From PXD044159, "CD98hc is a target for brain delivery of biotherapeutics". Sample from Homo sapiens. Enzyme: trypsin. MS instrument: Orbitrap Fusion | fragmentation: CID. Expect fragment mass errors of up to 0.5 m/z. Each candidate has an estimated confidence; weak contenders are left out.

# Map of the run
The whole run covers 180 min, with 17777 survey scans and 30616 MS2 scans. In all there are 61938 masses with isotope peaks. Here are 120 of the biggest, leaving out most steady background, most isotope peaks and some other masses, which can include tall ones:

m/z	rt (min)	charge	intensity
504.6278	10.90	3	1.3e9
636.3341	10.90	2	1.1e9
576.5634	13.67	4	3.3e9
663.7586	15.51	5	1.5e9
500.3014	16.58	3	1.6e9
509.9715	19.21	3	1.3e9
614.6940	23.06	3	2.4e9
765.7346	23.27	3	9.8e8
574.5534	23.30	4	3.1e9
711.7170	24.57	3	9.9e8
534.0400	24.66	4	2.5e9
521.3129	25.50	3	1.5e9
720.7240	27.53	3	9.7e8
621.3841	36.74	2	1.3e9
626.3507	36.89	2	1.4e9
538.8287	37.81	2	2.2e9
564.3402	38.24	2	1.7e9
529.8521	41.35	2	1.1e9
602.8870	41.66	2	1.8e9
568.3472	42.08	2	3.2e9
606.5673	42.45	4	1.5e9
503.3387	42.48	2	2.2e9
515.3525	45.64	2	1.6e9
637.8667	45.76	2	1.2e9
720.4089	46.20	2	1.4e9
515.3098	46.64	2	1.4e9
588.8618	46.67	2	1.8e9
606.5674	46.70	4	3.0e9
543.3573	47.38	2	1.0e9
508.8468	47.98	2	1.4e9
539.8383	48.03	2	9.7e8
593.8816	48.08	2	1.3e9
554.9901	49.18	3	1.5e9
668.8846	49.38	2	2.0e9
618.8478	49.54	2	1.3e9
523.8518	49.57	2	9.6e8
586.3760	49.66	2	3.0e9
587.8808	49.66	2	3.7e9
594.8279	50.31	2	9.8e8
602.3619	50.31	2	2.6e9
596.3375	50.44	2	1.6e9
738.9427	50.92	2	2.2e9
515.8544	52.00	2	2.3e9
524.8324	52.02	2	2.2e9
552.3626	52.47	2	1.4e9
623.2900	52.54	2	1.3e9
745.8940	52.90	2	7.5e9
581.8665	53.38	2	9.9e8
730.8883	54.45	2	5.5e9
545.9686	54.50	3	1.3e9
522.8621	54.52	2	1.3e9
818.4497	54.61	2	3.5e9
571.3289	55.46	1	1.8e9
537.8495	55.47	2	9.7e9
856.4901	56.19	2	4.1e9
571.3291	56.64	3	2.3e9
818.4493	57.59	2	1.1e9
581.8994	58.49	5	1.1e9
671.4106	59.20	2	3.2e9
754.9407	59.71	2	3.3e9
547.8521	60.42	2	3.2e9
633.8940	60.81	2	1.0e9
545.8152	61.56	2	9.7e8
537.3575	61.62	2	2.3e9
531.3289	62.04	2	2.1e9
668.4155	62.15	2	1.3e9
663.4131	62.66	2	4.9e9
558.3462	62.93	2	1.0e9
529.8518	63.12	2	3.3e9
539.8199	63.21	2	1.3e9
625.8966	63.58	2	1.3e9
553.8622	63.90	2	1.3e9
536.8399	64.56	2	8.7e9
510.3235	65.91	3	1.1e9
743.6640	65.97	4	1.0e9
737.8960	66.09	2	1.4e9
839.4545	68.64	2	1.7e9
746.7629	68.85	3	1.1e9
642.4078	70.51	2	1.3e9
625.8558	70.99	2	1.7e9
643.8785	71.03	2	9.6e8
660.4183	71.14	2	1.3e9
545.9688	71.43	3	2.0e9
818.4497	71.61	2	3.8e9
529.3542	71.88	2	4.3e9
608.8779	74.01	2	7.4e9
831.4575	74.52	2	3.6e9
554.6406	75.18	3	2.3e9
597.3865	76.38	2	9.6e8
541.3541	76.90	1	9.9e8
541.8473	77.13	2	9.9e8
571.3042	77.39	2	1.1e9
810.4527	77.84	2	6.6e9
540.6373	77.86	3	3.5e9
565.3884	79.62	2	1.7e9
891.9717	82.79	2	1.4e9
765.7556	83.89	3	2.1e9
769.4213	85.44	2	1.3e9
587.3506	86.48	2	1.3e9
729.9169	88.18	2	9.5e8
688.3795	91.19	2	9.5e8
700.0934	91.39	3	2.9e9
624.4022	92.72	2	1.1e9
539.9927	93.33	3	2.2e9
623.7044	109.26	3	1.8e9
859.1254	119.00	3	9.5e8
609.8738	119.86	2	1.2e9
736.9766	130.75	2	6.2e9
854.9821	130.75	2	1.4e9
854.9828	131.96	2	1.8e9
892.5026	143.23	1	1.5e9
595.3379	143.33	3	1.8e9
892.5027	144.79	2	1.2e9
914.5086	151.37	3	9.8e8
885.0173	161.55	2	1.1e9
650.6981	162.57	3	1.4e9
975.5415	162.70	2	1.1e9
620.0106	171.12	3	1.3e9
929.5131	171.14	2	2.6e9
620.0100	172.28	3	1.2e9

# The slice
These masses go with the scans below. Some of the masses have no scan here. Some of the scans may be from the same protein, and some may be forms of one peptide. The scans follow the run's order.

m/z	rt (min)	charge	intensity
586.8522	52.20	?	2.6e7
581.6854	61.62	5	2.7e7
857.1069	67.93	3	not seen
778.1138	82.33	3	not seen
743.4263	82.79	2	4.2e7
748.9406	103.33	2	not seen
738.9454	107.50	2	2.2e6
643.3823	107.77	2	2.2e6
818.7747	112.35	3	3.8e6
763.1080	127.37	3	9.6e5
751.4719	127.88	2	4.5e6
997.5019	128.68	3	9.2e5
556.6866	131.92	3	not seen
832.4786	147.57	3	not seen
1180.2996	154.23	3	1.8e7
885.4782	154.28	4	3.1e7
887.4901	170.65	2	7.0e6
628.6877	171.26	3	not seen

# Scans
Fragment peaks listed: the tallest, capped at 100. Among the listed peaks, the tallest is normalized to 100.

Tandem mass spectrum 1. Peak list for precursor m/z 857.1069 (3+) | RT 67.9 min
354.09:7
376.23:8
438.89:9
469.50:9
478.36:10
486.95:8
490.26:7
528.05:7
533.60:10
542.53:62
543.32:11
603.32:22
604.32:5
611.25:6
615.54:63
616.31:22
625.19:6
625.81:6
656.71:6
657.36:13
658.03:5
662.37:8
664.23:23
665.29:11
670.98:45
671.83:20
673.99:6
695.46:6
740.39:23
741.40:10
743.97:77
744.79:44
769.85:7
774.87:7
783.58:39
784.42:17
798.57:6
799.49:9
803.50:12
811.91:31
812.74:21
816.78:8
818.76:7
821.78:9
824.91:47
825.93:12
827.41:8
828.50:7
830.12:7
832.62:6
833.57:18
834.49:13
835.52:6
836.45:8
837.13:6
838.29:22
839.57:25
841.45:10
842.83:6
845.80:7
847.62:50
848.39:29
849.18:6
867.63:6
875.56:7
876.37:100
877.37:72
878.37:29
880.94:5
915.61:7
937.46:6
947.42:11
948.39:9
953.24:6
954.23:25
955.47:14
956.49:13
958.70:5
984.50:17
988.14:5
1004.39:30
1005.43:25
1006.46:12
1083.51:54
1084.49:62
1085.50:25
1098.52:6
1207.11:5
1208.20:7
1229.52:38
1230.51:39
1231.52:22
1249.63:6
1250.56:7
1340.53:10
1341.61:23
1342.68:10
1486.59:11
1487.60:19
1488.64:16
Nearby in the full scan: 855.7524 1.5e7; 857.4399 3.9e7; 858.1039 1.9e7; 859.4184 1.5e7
Matched peaks:
y1 376.23
y5^2+ 438.89
b6^2+ 478.36
b2 490.26
b7^2+ 542.53
b3 603.32
b3 isotope 604.32
y9^2+ 615.54
y3 664.23
y3 isotope 665.29
b9^2+ 670.98
y10^2+ 695.46
b4 740.39
b4 isotope 741.40
y11^2+ 743.97
b11^2+ 783.58
b12^2+ 811.91
b5 827.41
b13^2+ 847.62
y5 876.37
y5 isotope 877.37
y14^2+ 915.61
b6-H2O 937.46
y6 947.42
y7 1004.39
b7 1083.51
y9 1229.52
b9 1340.53
y11 1486.59
Likeliest peptide: [TMT6plex]-FLIHSQQPC[Carbamidomethyl]PQGAPDC[Carbamidomethyl]QK[TMT6plex]
P(correct): 99%
Source protein: Multimerin-2 (MMRN2, Q9H8L6)

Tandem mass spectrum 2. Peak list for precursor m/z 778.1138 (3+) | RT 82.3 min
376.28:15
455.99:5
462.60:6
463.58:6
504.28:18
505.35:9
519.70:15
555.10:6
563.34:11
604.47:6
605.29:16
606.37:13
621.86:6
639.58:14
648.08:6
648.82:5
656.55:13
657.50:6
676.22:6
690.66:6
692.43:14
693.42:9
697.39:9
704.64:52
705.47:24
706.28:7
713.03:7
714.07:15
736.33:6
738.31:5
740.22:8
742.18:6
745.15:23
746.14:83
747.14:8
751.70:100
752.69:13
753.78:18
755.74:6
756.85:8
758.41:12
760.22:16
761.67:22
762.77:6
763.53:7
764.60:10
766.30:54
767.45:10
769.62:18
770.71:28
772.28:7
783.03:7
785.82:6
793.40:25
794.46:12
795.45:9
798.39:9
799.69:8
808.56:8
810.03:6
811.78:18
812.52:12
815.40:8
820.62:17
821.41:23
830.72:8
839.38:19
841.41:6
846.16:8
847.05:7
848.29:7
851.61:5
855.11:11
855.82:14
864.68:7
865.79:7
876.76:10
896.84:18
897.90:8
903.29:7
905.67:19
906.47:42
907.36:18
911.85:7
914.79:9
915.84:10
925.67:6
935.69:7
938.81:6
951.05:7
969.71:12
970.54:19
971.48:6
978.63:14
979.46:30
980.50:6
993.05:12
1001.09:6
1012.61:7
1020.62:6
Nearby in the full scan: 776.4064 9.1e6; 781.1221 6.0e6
Matched peaks:
y1 376.28
y2 504.28
y3 605.29
y4 692.43
y11^2+ 704.64
y5 793.40
y5 isotope 794.46
b13^2+ 820.62
y6 906.47
y6 isotope 907.36
b15^2+ 914.79
b16^2+ 978.63
y16^2+ 1001.09
Likeliest peptide: [TMT6plex]-TISQHQISTSIITSTQK[TMT6plex] picked at isotope +1
P(correct): 75%
Other contenders: [TMT6plex]-TISQ[Deamidated]HQISTSIITSTQK[TMT6plex] [5%]; [TMT6plex]-TISQHQ[Deamidated]ISTSIITSTQK[TMT6plex] [5%]
Source protein: NADH-ubiquinone oxidoreductase chain 5 (MT-ND5, P03915)

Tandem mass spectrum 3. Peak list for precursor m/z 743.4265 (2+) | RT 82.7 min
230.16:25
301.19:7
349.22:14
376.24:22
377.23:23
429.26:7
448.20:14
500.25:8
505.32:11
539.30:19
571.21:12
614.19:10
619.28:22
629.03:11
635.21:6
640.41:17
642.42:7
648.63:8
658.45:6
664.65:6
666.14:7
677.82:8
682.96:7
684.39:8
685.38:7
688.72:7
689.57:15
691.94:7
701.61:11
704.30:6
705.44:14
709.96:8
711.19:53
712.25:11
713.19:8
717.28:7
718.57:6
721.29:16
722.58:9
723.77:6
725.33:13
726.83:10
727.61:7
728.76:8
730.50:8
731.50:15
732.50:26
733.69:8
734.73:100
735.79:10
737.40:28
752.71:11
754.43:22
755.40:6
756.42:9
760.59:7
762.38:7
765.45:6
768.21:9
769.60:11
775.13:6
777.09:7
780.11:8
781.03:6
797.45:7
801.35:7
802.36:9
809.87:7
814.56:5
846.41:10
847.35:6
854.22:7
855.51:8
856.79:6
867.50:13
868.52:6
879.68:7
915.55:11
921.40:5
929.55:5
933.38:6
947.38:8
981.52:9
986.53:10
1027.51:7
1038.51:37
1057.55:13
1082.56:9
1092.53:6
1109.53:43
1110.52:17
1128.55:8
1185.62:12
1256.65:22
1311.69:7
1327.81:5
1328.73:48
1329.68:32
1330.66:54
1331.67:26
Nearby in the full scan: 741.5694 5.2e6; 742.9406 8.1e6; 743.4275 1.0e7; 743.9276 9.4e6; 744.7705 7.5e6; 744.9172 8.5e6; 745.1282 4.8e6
Matched peaks:
a1 349.22
y1 376.24
b1 377.23
b2 448.20
b3 505.32
y2 539.30
b4 619.28
y3 640.41
b5 732.50
b5 isotope 733.69
precursor-H2O^2+ 734.73
y4-NH3 737.40
y4 754.43
y4 isotope 755.40
b6 846.41
b6 isotope 847.35
y5 867.50
y5 isotope 868.52
b7-H2O 929.55
b7 947.38
y6 981.52
y7 1038.51
a8 1082.56
y8 1109.53
Likeliest peptide: [TMT6plex]-FAGNLNTYK[TMT6plex]
P(correct): 99%
Source protein: ATP-dependent 6-phosphofructokinase, platelet type (PFKP, Q01813)

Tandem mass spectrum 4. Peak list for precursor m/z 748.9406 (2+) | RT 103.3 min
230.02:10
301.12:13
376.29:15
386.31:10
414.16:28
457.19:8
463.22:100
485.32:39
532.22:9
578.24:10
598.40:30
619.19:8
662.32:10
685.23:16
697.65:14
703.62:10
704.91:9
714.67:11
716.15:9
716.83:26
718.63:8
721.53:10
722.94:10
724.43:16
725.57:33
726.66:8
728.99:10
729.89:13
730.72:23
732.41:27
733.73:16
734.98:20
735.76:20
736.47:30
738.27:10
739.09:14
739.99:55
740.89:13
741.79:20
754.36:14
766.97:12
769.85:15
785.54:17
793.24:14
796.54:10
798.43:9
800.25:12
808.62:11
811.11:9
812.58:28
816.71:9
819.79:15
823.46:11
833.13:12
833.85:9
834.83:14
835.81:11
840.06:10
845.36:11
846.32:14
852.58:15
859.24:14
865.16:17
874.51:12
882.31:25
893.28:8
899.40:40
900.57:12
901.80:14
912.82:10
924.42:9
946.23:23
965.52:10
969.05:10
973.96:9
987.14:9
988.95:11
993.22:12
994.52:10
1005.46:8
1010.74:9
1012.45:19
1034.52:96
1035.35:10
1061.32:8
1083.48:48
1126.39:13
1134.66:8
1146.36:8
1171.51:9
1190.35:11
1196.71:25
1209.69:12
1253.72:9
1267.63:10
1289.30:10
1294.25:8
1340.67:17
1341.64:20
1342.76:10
Matched peaks:
b1 301.12
y1 376.29
a2 386.31
b2 414.16
a3 457.19
y2 463.22
b3 485.32
y3 578.24
b4 598.40
y4 725.57
y4 isotope 726.66
precursor-H2O^2+ 739.99
b6-H2O 754.36
y5 812.58
y6 899.40
y6 isotope 900.57
y7 1012.45
b8 1034.52
b8 isotope 1035.35
y8 1083.48
y9 1196.71
Likeliest peptide: [TMT6plex]-AIALSSFDSK[TMT6plex]
P(correct): 99%
Source protein: Tubby protein homolog (TUB, P50607)

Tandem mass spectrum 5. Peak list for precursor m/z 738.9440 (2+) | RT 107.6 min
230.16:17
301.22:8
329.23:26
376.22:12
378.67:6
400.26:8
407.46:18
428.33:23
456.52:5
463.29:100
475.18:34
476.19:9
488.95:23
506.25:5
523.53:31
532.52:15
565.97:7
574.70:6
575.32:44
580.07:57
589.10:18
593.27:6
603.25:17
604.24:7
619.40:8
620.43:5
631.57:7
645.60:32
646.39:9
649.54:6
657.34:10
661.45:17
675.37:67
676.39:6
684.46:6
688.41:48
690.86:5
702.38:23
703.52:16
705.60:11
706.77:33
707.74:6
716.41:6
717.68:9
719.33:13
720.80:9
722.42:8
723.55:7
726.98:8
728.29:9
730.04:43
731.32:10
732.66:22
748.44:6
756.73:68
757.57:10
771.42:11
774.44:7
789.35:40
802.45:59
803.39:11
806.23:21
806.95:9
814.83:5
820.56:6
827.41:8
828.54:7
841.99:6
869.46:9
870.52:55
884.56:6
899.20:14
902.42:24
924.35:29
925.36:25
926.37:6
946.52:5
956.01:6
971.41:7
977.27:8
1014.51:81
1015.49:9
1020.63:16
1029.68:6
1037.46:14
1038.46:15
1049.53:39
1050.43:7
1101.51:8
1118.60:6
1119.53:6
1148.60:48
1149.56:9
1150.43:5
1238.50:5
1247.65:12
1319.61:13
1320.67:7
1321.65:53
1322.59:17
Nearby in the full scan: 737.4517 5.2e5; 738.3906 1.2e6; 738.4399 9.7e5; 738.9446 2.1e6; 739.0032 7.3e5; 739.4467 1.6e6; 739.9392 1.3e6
Matched peaks:
a1 301.22
b1 329.23
y1 376.22
a2 400.26
b2 428.33
y2 463.29
y8^2+ 574.70
b3 575.32
y4-H2O 657.34
y4 675.37
y4 isotope 676.39
b4 688.41
precursor-H2O^2+ 730.04
y5-H2O 771.42
a5 774.44
y5 789.35
b5 802.45
b5 isotope 803.39
y6-H2O 884.56
y6 902.42
b7 1014.51
b7 isotope 1015.49
y7 1049.53
y7 isotope 1050.43
b8 1101.51
y8 1148.60
y8 isotope 1149.56
Likeliest peptide: [TMT6plex]-VVFLNPDSK[TMT6plex]
P(correct): 99%
Source protein: Tight junction protein 1 (TJP1, Q07157)

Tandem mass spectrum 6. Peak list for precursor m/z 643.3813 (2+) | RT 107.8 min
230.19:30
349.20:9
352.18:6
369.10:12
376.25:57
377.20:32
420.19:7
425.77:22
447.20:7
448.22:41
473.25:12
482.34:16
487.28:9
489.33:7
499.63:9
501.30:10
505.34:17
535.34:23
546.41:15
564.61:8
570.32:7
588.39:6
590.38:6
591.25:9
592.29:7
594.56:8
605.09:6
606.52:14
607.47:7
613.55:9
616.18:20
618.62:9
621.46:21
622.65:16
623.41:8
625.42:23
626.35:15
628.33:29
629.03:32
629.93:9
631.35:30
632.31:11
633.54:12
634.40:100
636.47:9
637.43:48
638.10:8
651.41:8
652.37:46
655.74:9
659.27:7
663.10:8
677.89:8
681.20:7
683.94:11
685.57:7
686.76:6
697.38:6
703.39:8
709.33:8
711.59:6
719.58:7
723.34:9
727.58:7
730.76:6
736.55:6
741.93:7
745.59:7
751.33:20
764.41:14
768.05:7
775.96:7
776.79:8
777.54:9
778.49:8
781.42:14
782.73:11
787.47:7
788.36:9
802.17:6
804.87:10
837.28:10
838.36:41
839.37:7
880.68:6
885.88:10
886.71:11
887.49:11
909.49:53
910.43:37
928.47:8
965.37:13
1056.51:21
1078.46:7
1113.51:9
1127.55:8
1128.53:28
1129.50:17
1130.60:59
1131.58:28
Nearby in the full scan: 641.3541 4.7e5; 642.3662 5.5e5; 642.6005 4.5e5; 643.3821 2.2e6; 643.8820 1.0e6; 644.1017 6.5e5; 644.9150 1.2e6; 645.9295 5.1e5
Matched peaks:
a1 349.20
y1 376.25
b2 448.22
y2-H2O 487.28
y2 505.34
b3 535.34
y3 652.37
y4 751.33
b5 781.42
y5 838.36
y5 isotope 839.37
y6 909.49
Likeliest peptide: [TMT6plex]-FASVFEK[TMT6plex]
P(correct): 98%
Source protein: Actin-related protein 2/3 complex subunit 2 (ARPC2, O15144)

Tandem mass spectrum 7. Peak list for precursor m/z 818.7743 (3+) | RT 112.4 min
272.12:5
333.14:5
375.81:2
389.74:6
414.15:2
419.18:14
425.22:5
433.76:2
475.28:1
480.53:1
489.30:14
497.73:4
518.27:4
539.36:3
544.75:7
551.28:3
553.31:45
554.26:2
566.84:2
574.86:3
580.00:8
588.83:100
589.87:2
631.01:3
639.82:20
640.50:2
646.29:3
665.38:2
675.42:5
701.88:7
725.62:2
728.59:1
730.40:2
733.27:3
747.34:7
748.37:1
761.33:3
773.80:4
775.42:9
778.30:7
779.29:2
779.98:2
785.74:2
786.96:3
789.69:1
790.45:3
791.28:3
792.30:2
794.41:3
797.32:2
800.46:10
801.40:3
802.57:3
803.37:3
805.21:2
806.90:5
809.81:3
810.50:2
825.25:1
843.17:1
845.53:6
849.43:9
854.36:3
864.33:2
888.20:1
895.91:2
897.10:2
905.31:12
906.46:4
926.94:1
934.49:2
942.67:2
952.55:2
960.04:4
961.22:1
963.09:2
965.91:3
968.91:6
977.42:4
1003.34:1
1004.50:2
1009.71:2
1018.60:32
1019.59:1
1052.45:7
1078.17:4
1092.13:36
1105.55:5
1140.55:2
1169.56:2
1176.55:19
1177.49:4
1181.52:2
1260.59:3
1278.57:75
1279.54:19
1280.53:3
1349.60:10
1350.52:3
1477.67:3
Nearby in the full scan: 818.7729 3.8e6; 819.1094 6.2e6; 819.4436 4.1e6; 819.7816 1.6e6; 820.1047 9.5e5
Matched peaks:
y2 272.12
b4^2+ 333.14
b5^2+ 389.74
y3 419.18
b6^2+ 425.22
b7^2+ 489.30
y4 518.27
b3 551.28
b8^2+ 553.31
b9-H2O^2+ 580.00
b9^2+ 588.83
y11^2+ 639.82
y5 646.29
b4 665.38
b11^2+ 701.88
y6 747.34
y6 isotope 748.37
b5-NH3 761.33
b12^2+ 775.42
b5 778.30
b5 isotope 779.29
y7-H2O 800.46
b6 849.43
b14^2+ 854.36
y8 905.31
y8 isotope 906.46
b16^2+ 968.91
b7 977.42
b17^2+ 1018.60
y9 1052.45
b18^2+ 1092.13
b8 1105.55
b19^2+ 1140.55
b9 1176.55
b9 isotope 1177.49
y10 1181.52
y11-H2O 1260.59
y11 1278.57
y11 isotope 1279.54
y12 1349.60
y12 isotope 1350.52
y13 1477.67
Likeliest peptide: [TMT6plex]-ALHNLAQQAPEFSATQVFPR
P(correct): 99%
Source protein: Tubulin-specific chaperone D (TBCD, Q9BTW9)

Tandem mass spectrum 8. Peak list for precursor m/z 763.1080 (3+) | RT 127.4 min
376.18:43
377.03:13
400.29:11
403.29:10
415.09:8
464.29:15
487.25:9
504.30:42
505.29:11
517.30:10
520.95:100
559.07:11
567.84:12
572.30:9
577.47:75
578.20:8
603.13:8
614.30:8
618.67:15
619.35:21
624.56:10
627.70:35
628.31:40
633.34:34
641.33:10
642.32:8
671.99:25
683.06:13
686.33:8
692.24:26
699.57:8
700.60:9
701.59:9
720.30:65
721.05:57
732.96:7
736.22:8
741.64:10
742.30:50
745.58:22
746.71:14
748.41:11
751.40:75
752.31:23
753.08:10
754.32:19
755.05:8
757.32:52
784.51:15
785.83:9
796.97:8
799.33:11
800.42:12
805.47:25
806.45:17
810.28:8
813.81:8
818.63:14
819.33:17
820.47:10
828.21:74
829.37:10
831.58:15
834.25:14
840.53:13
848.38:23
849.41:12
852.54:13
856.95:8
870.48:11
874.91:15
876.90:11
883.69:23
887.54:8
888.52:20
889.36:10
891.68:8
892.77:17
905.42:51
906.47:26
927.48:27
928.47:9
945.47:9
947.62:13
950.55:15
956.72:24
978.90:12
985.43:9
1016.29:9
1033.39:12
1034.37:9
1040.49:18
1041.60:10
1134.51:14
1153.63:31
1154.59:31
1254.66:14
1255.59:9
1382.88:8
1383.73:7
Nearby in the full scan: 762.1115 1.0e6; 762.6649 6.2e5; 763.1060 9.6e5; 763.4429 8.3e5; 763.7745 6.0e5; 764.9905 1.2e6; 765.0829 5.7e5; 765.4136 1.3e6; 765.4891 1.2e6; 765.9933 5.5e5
Matched peaks:
y1 376.18
y1 isotope 377.03
y2-NH3 487.25
y2 504.30
y2 isotope 505.29
b8^2+ 520.95
y8^2+ 567.84
b4 572.30
b9^2+ 577.47
y9^2+ 624.56
b10^2+ 628.31
y3 633.34
b5 686.33
y4 720.30
precursor-H2O^3+ 757.32
b13^2+ 784.51
b6 799.33
b14^2+ 828.21
y5 848.38
y5 isotope 849.41
y6 905.42
y6 isotope 906.47
b7 927.48
b7 isotope 928.47
b16-H2O^2+ 947.62
b16^2+ 956.72
y7 1033.39
y7 isotope 1034.37
b8 1040.49
b8 isotope 1041.60
y8 1134.51
b9 1153.63
b10 1254.66
b10 isotope 1255.59
b11 1382.88
b11 isotope 1383.73
Likeliest peptide: [TMT6plex]-SLAANLQLLTQGQSEQK[TMT6plex]
P(correct): 99%
Source protein: Tubulin-specific chaperone D (TBCD, Q9BTW9)

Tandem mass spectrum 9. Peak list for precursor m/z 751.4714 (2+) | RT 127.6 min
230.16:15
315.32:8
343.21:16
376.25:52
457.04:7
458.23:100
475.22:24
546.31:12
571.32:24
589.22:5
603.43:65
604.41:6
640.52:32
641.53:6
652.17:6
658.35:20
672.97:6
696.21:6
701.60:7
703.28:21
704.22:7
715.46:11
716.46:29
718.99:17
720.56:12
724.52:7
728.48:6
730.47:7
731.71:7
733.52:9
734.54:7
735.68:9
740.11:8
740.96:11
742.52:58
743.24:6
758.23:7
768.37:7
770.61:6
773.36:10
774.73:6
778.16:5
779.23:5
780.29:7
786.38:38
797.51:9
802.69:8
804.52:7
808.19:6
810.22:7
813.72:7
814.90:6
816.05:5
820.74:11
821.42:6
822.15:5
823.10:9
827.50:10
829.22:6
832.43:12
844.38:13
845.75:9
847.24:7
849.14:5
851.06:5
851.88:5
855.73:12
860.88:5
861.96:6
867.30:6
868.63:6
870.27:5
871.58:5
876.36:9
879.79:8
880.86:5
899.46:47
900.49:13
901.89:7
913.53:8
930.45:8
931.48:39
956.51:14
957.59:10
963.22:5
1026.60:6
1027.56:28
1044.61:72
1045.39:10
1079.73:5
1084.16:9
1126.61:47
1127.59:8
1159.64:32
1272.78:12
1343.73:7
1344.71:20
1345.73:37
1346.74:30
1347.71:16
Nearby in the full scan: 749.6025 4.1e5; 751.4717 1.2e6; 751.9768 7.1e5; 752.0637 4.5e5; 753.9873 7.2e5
Matched peaks:
a1 315.32
b1 343.21
y1 376.25
b2 458.23
y2 475.22
y3 546.31
b3 571.32
y4 603.43
y4 isotope 604.41
b4 658.35
y5 716.46
precursor-H2O^2+ 742.52
b5-H2O 768.37
b5 786.38
y6-NH3 827.50
y6 844.38
b6 899.46
b6 isotope 900.49
y7-H2O 913.53
y7 931.48
b7 956.51
b7 isotope 957.59
y8-H2O 1026.60
b8 1027.56
y8 1044.61
b9 1126.61
b9 isotope 1127.59
y9 1159.64
Likeliest peptide: [TMT6plex]-LDLSQLGAVK[TMT6plex]
P(correct): 99%
Source protein: Tectonin beta-propeller repeat-containing protein 2 (TECPR2, O15040)

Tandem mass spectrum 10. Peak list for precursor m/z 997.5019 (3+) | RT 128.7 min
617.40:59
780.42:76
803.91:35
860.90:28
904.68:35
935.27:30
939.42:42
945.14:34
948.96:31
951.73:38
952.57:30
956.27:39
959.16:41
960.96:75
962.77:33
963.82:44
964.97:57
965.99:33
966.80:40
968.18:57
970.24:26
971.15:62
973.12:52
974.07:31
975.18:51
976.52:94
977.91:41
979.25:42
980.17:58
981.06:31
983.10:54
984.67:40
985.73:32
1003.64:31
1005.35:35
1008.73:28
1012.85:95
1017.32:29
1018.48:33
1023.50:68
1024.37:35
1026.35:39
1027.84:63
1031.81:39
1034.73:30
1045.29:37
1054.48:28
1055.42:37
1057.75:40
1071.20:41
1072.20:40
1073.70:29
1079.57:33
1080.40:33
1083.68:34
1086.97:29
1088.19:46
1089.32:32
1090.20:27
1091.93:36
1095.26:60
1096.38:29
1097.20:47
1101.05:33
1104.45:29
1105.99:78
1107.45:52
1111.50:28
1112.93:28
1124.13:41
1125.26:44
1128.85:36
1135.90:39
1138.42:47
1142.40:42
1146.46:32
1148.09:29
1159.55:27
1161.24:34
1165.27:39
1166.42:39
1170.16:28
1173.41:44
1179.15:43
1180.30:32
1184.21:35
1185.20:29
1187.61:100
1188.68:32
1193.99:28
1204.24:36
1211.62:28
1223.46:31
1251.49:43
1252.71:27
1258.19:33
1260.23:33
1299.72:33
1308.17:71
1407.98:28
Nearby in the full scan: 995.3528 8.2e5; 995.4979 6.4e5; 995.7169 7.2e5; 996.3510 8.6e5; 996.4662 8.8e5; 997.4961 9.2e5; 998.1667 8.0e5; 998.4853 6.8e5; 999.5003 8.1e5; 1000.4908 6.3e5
Matched peaks:
y4 617.40
y5 780.42
b15-H2O^2+ 860.90
b17^2+ 984.67
b18^2+ 1012.85
y7 1023.50
y7 isotope 1024.37
b19^2+ 1105.99
y8 1138.42
b20^2+ 1187.61
b22^2+ 1251.49
b23^2+ 1308.17
Likeliest peptide: NNHHLFTTTINLNSMNDGWYGALK[TMT6plex]
P(correct): 99%
Source protein: Tight junction protein 1 (TJP1, Q07157)

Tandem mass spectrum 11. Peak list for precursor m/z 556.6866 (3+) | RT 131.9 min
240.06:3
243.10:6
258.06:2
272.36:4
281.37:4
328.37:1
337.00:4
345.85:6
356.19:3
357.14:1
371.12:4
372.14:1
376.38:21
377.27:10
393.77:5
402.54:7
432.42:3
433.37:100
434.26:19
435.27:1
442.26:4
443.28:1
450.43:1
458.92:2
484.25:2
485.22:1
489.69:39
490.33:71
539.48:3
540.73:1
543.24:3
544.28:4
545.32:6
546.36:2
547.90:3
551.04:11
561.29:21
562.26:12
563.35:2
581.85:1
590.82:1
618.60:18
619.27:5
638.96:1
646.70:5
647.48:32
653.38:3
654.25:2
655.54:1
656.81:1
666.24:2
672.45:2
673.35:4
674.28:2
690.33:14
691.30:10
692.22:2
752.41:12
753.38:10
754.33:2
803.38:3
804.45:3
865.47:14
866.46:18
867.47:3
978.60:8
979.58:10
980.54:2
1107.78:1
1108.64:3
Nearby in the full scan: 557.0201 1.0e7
Matched peaks:
y1 or b5^2+ 376.38
b6^2+ or y2 433.37
b2 442.26
b2 isotope 443.28
b7^2+ 490.33
y3-H2O 543.24
y3-NH3 544.28
b8-H2O^2+ 545.32
y3 561.29
b9^2+ 618.60
b4 653.38
y4-NH3 673.35
y4-NH3 isotope 674.28
y4 690.33
b5 752.41
y5 803.38
b6 865.47
b7 978.60
Likeliest peptide: [TMT6plex]-IVPNVLLEQGK[TMT6plex]
P(correct): 99%
Source protein: Citrate synthase, mitochondrial (CS, O75390)

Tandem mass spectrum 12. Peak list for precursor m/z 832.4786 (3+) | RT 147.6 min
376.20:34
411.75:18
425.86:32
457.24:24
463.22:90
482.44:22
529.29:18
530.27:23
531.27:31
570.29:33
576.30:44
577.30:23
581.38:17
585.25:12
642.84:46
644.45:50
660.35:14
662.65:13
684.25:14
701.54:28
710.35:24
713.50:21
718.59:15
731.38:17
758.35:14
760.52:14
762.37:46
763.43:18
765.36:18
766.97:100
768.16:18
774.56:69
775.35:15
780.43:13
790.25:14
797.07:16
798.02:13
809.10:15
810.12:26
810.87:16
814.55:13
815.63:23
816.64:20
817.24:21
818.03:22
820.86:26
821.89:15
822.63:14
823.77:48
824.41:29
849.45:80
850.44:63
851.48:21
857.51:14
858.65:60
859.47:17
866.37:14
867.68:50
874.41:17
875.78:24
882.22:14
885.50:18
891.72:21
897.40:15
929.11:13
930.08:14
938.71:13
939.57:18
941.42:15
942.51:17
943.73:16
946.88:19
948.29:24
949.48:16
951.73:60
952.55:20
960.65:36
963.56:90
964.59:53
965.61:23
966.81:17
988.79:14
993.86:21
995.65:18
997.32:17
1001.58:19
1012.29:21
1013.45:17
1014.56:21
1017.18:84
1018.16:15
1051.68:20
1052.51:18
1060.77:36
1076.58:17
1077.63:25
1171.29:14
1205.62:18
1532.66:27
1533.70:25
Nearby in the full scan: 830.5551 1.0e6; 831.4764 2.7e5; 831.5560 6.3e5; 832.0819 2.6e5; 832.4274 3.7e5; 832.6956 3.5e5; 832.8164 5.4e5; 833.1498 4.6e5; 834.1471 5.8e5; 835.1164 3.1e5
Matched peaks:
y1 376.20
b6^2+ 425.86
y2 463.22
b7^2+ 482.44
b8^2+ 531.27
y3 576.30
b9^2+ 581.38
b11^2+ 710.35
b5 713.50
y10^2+ or y17^3+ 718.59
y4 762.37
y4 isotope 763.43
b12-H2O^2+ 765.36
y11^2+ 766.97
b12^2+ 774.56
b13^2+ 824.41
y5 849.45
b14-H2O^2+ 858.65
b14^2+ 867.68
b15^2+ 960.65
b7 963.56
b7 isotope 964.59
b16^2+ 1017.18
b17-H2O^2+ 1051.68
b17^2+ 1060.77
y7 1076.58
y8 1205.62
y11 1532.66
y11 isotope 1533.70
Likeliest peptide: [TMT6plex]-LLVTGHIPTEEQVSWLSK[TMT6plex]
P(correct): 99%
Source protein: Citrate synthase, mitochondrial (CS, O75390)

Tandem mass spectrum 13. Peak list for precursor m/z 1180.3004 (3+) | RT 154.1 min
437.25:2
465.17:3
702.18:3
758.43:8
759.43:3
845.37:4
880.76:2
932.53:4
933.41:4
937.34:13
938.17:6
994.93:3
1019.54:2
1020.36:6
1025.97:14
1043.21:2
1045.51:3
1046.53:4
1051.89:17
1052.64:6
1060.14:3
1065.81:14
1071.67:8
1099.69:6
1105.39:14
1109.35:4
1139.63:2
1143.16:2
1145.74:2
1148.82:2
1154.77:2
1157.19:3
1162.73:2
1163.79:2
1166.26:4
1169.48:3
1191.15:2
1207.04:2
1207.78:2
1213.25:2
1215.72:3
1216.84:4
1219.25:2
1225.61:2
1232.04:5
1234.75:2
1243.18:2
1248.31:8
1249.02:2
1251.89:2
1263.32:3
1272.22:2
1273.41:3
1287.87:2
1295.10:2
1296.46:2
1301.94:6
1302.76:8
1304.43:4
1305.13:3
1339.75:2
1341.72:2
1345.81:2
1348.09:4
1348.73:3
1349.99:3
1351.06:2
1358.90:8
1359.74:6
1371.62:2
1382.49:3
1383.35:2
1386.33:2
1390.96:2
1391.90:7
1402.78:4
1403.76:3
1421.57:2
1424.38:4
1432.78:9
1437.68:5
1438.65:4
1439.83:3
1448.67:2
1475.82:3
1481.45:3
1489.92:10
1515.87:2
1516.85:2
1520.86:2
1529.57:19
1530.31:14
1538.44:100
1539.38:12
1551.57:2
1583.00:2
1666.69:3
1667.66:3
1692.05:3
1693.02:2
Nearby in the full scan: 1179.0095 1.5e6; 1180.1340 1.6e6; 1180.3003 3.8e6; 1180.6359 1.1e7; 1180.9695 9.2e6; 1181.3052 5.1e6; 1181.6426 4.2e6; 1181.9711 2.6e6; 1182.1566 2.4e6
Matched peaks:
b4 465.17
y7 758.43
y7 isotope 759.43
y8 845.37
y9 932.53
b8 or y15^2+ 937.34
y26^3+ 1025.97
y10 1045.51
y17^2+ 1051.89
y28^3+ 1105.39
y21^2+ 1273.41
y23^2+ 1358.90
y11 1402.78
y11 isotope 1403.76
b13 1437.68
b13 isotope 1438.65
b15 1666.69
b15 isotope 1667.66
Likeliest peptide: IITHPNFNGNTLDNDIMLIK[TMT6plex]LSSPATLNSR
P(correct): 99%
Source protein: Trypsin (P00761, Sus scrofa), a common contaminant

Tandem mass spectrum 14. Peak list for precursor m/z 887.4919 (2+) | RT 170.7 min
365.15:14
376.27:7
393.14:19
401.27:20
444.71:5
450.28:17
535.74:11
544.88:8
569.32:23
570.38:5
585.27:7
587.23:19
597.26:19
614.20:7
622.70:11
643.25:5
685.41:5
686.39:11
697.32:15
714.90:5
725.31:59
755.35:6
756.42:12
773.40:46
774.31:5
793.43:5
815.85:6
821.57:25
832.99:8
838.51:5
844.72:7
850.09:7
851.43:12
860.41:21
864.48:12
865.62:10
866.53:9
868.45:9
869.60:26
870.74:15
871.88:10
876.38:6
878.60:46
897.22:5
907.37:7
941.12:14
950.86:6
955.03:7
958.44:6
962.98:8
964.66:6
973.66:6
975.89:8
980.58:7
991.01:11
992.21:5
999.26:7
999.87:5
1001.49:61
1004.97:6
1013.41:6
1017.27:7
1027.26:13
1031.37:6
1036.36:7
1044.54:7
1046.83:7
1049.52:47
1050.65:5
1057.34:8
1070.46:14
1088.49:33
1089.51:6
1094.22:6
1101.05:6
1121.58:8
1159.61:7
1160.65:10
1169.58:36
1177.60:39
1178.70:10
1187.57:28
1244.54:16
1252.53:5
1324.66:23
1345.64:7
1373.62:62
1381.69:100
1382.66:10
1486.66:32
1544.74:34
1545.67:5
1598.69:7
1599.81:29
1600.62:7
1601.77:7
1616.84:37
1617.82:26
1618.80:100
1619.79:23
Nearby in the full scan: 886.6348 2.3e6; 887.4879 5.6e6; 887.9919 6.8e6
Matched peaks:
a1 365.15
b1 393.14
y3 401.27
b2 450.28
a3 or y5-H2O 569.32
y5 587.23
b3 597.26
y6 686.39
a4 697.32
b4 725.31
y7-H2O 755.35
y7-NH3 756.42
y7 773.40
y7 isotope 774.31
a5 860.41
y8-H2O 868.45
precursor-H2O^2+ 878.60
b6 1001.49
y9 1049.52
y9 isotope 1050.65
b7-H2O 1070.46
b7 1088.49
b7 isotope 1089.51
y10-NH3 1160.65
b8-H2O 1169.58
y10 1177.60
y10 isotope 1178.70
b8 1187.57
b9 1244.54
y11 1324.66
a10 1345.64
b10 1373.62
y12 1381.69
y12 isotope 1382.66
b11 1486.66
b12 1599.81
b12 isotope 1600.62
Likeliest peptide: [TMT6plex]-YGFQYISVGELLR
P(correct): 99%
Source protein: Adenylate kinase isoenzyme 5 (AK5, Q9Y6K8)

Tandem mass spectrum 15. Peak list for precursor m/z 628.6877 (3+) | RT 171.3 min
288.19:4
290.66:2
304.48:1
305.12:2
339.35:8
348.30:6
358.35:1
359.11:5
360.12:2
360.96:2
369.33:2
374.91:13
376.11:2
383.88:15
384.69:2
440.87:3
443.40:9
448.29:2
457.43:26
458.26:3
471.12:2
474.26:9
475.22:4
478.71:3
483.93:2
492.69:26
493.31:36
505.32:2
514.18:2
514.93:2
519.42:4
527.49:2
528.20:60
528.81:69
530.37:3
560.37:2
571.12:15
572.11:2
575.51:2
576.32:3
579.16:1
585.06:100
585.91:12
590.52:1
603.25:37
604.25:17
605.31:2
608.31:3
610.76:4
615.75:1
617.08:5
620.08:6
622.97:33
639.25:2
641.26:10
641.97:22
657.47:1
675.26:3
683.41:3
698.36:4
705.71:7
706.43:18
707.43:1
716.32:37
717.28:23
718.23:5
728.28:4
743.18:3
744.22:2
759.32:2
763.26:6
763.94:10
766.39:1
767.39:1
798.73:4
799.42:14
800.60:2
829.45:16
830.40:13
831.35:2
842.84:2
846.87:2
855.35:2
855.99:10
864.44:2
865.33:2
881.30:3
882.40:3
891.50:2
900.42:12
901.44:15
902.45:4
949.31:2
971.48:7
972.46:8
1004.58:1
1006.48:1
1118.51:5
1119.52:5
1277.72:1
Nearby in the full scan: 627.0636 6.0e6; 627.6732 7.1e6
Matched peaks:
y2 288.19
b4^2+ 348.30
y3 359.11
b5^2+ 383.88
a2 443.40
b6^2+ 457.43
b2 471.12
y4 474.26
y4 isotope 475.22
b7^2+ 492.69
b8^2+ 528.20
b9^2+ 585.06
y5 603.25
y5 isotope 604.25
b3 608.31
precursor-H2O^3+ 622.97
b10^2+ 641.26
y6 716.32
b13^2+ 799.42
y7 829.45
b14^2+ 855.35
y8 900.42
y9 971.48
y10 1118.51
Likeliest peptide: [TMT6plex]-QLHSAFAALLEDALR
P(correct): 99%
Source protein: Multimerin-2 (MMRN2, Q9H8L6)

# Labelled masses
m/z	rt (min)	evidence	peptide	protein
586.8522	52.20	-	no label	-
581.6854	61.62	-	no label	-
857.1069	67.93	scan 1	[TMT6plex]-FLIHSQQPC[Carbamidomethyl]PQGAPDC[Carbamidomethyl]QK[TMT6plex]	MMRN2
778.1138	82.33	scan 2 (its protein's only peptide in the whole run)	[TMT6plex]-TISQHQISTSIITSTQK[TMT6plex] picked at isotope +1 (modification uncertain)	MT-ND5 (rests on one peptide)
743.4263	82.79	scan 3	[TMT6plex]-FAGNLNTYK[TMT6plex]	PFKP
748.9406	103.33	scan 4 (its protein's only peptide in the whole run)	[TMT6plex]-AIALSSFDSK[TMT6plex]	TUB (rests on one peptide)
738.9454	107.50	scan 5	[TMT6plex]-VVFLNPDSK[TMT6plex]	TJP1
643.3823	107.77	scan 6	[TMT6plex]-FASVFEK[TMT6plex]	ARPC2
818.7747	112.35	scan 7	[TMT6plex]-ALHNLAQQAPEFSATQVFPR	TBCD
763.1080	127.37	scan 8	[TMT6plex]-SLAANLQLLTQGQSEQK[TMT6plex]	TBCD
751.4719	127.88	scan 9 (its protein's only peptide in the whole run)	[TMT6plex]-LDLSQLGAVK[TMT6plex]	TECPR2 (rests on one peptide)
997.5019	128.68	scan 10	NNHHLFTTTINLNSMNDGWYGALK[TMT6plex]	TJP1
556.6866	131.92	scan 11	[TMT6plex]-IVPNVLLEQGK[TMT6plex]	CS
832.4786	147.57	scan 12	[TMT6plex]-LLVTGHIPTEEQVSWLSK[TMT6plex]	CS
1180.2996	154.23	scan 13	IITHPNFNGNTLDNDIMLIK[TMT6plex]LSSPATLNSR	Trypsin (P00761) of Sus scrofa, a contaminant
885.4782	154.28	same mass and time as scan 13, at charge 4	IITHPNFNGNTLDNDIMLIK[TMT6plex]LSSPATLNSR	Trypsin (P00761) of Sus scrofa, a contaminant
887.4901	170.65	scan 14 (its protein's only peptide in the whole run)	[TMT6plex]-YGFQYISVGELLR	AK5 (rests on one peptide)
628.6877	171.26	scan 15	[TMT6plex]-QLHSAFAALLEDALR	MMRN2

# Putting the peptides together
- Scans 1 and 15: 2 peptides of Multimerin-2 (MMRN2, Q9H8L6). These scans cover residues 77-94 and 591-605 of its 949 residues.
- Scans 5 and 10: 2 peptides of Tight junction protein 1 (TJP1, Q07157). These scans cover residues 725-733 and 764-787 of its 1748 residues.
- Scans 7 and 8: 2 peptides of Tubulin-specific chaperone D (TBCD, Q9BTW9). These scans cover residues 324-340 and 586-605 of its 1192 residues.
- Scans 11 and 12: 2 peptides of Citrate synthase, mitochondrial (CS, O75390). These scans cover residues 122-139 and 383-393 of its 466 residues.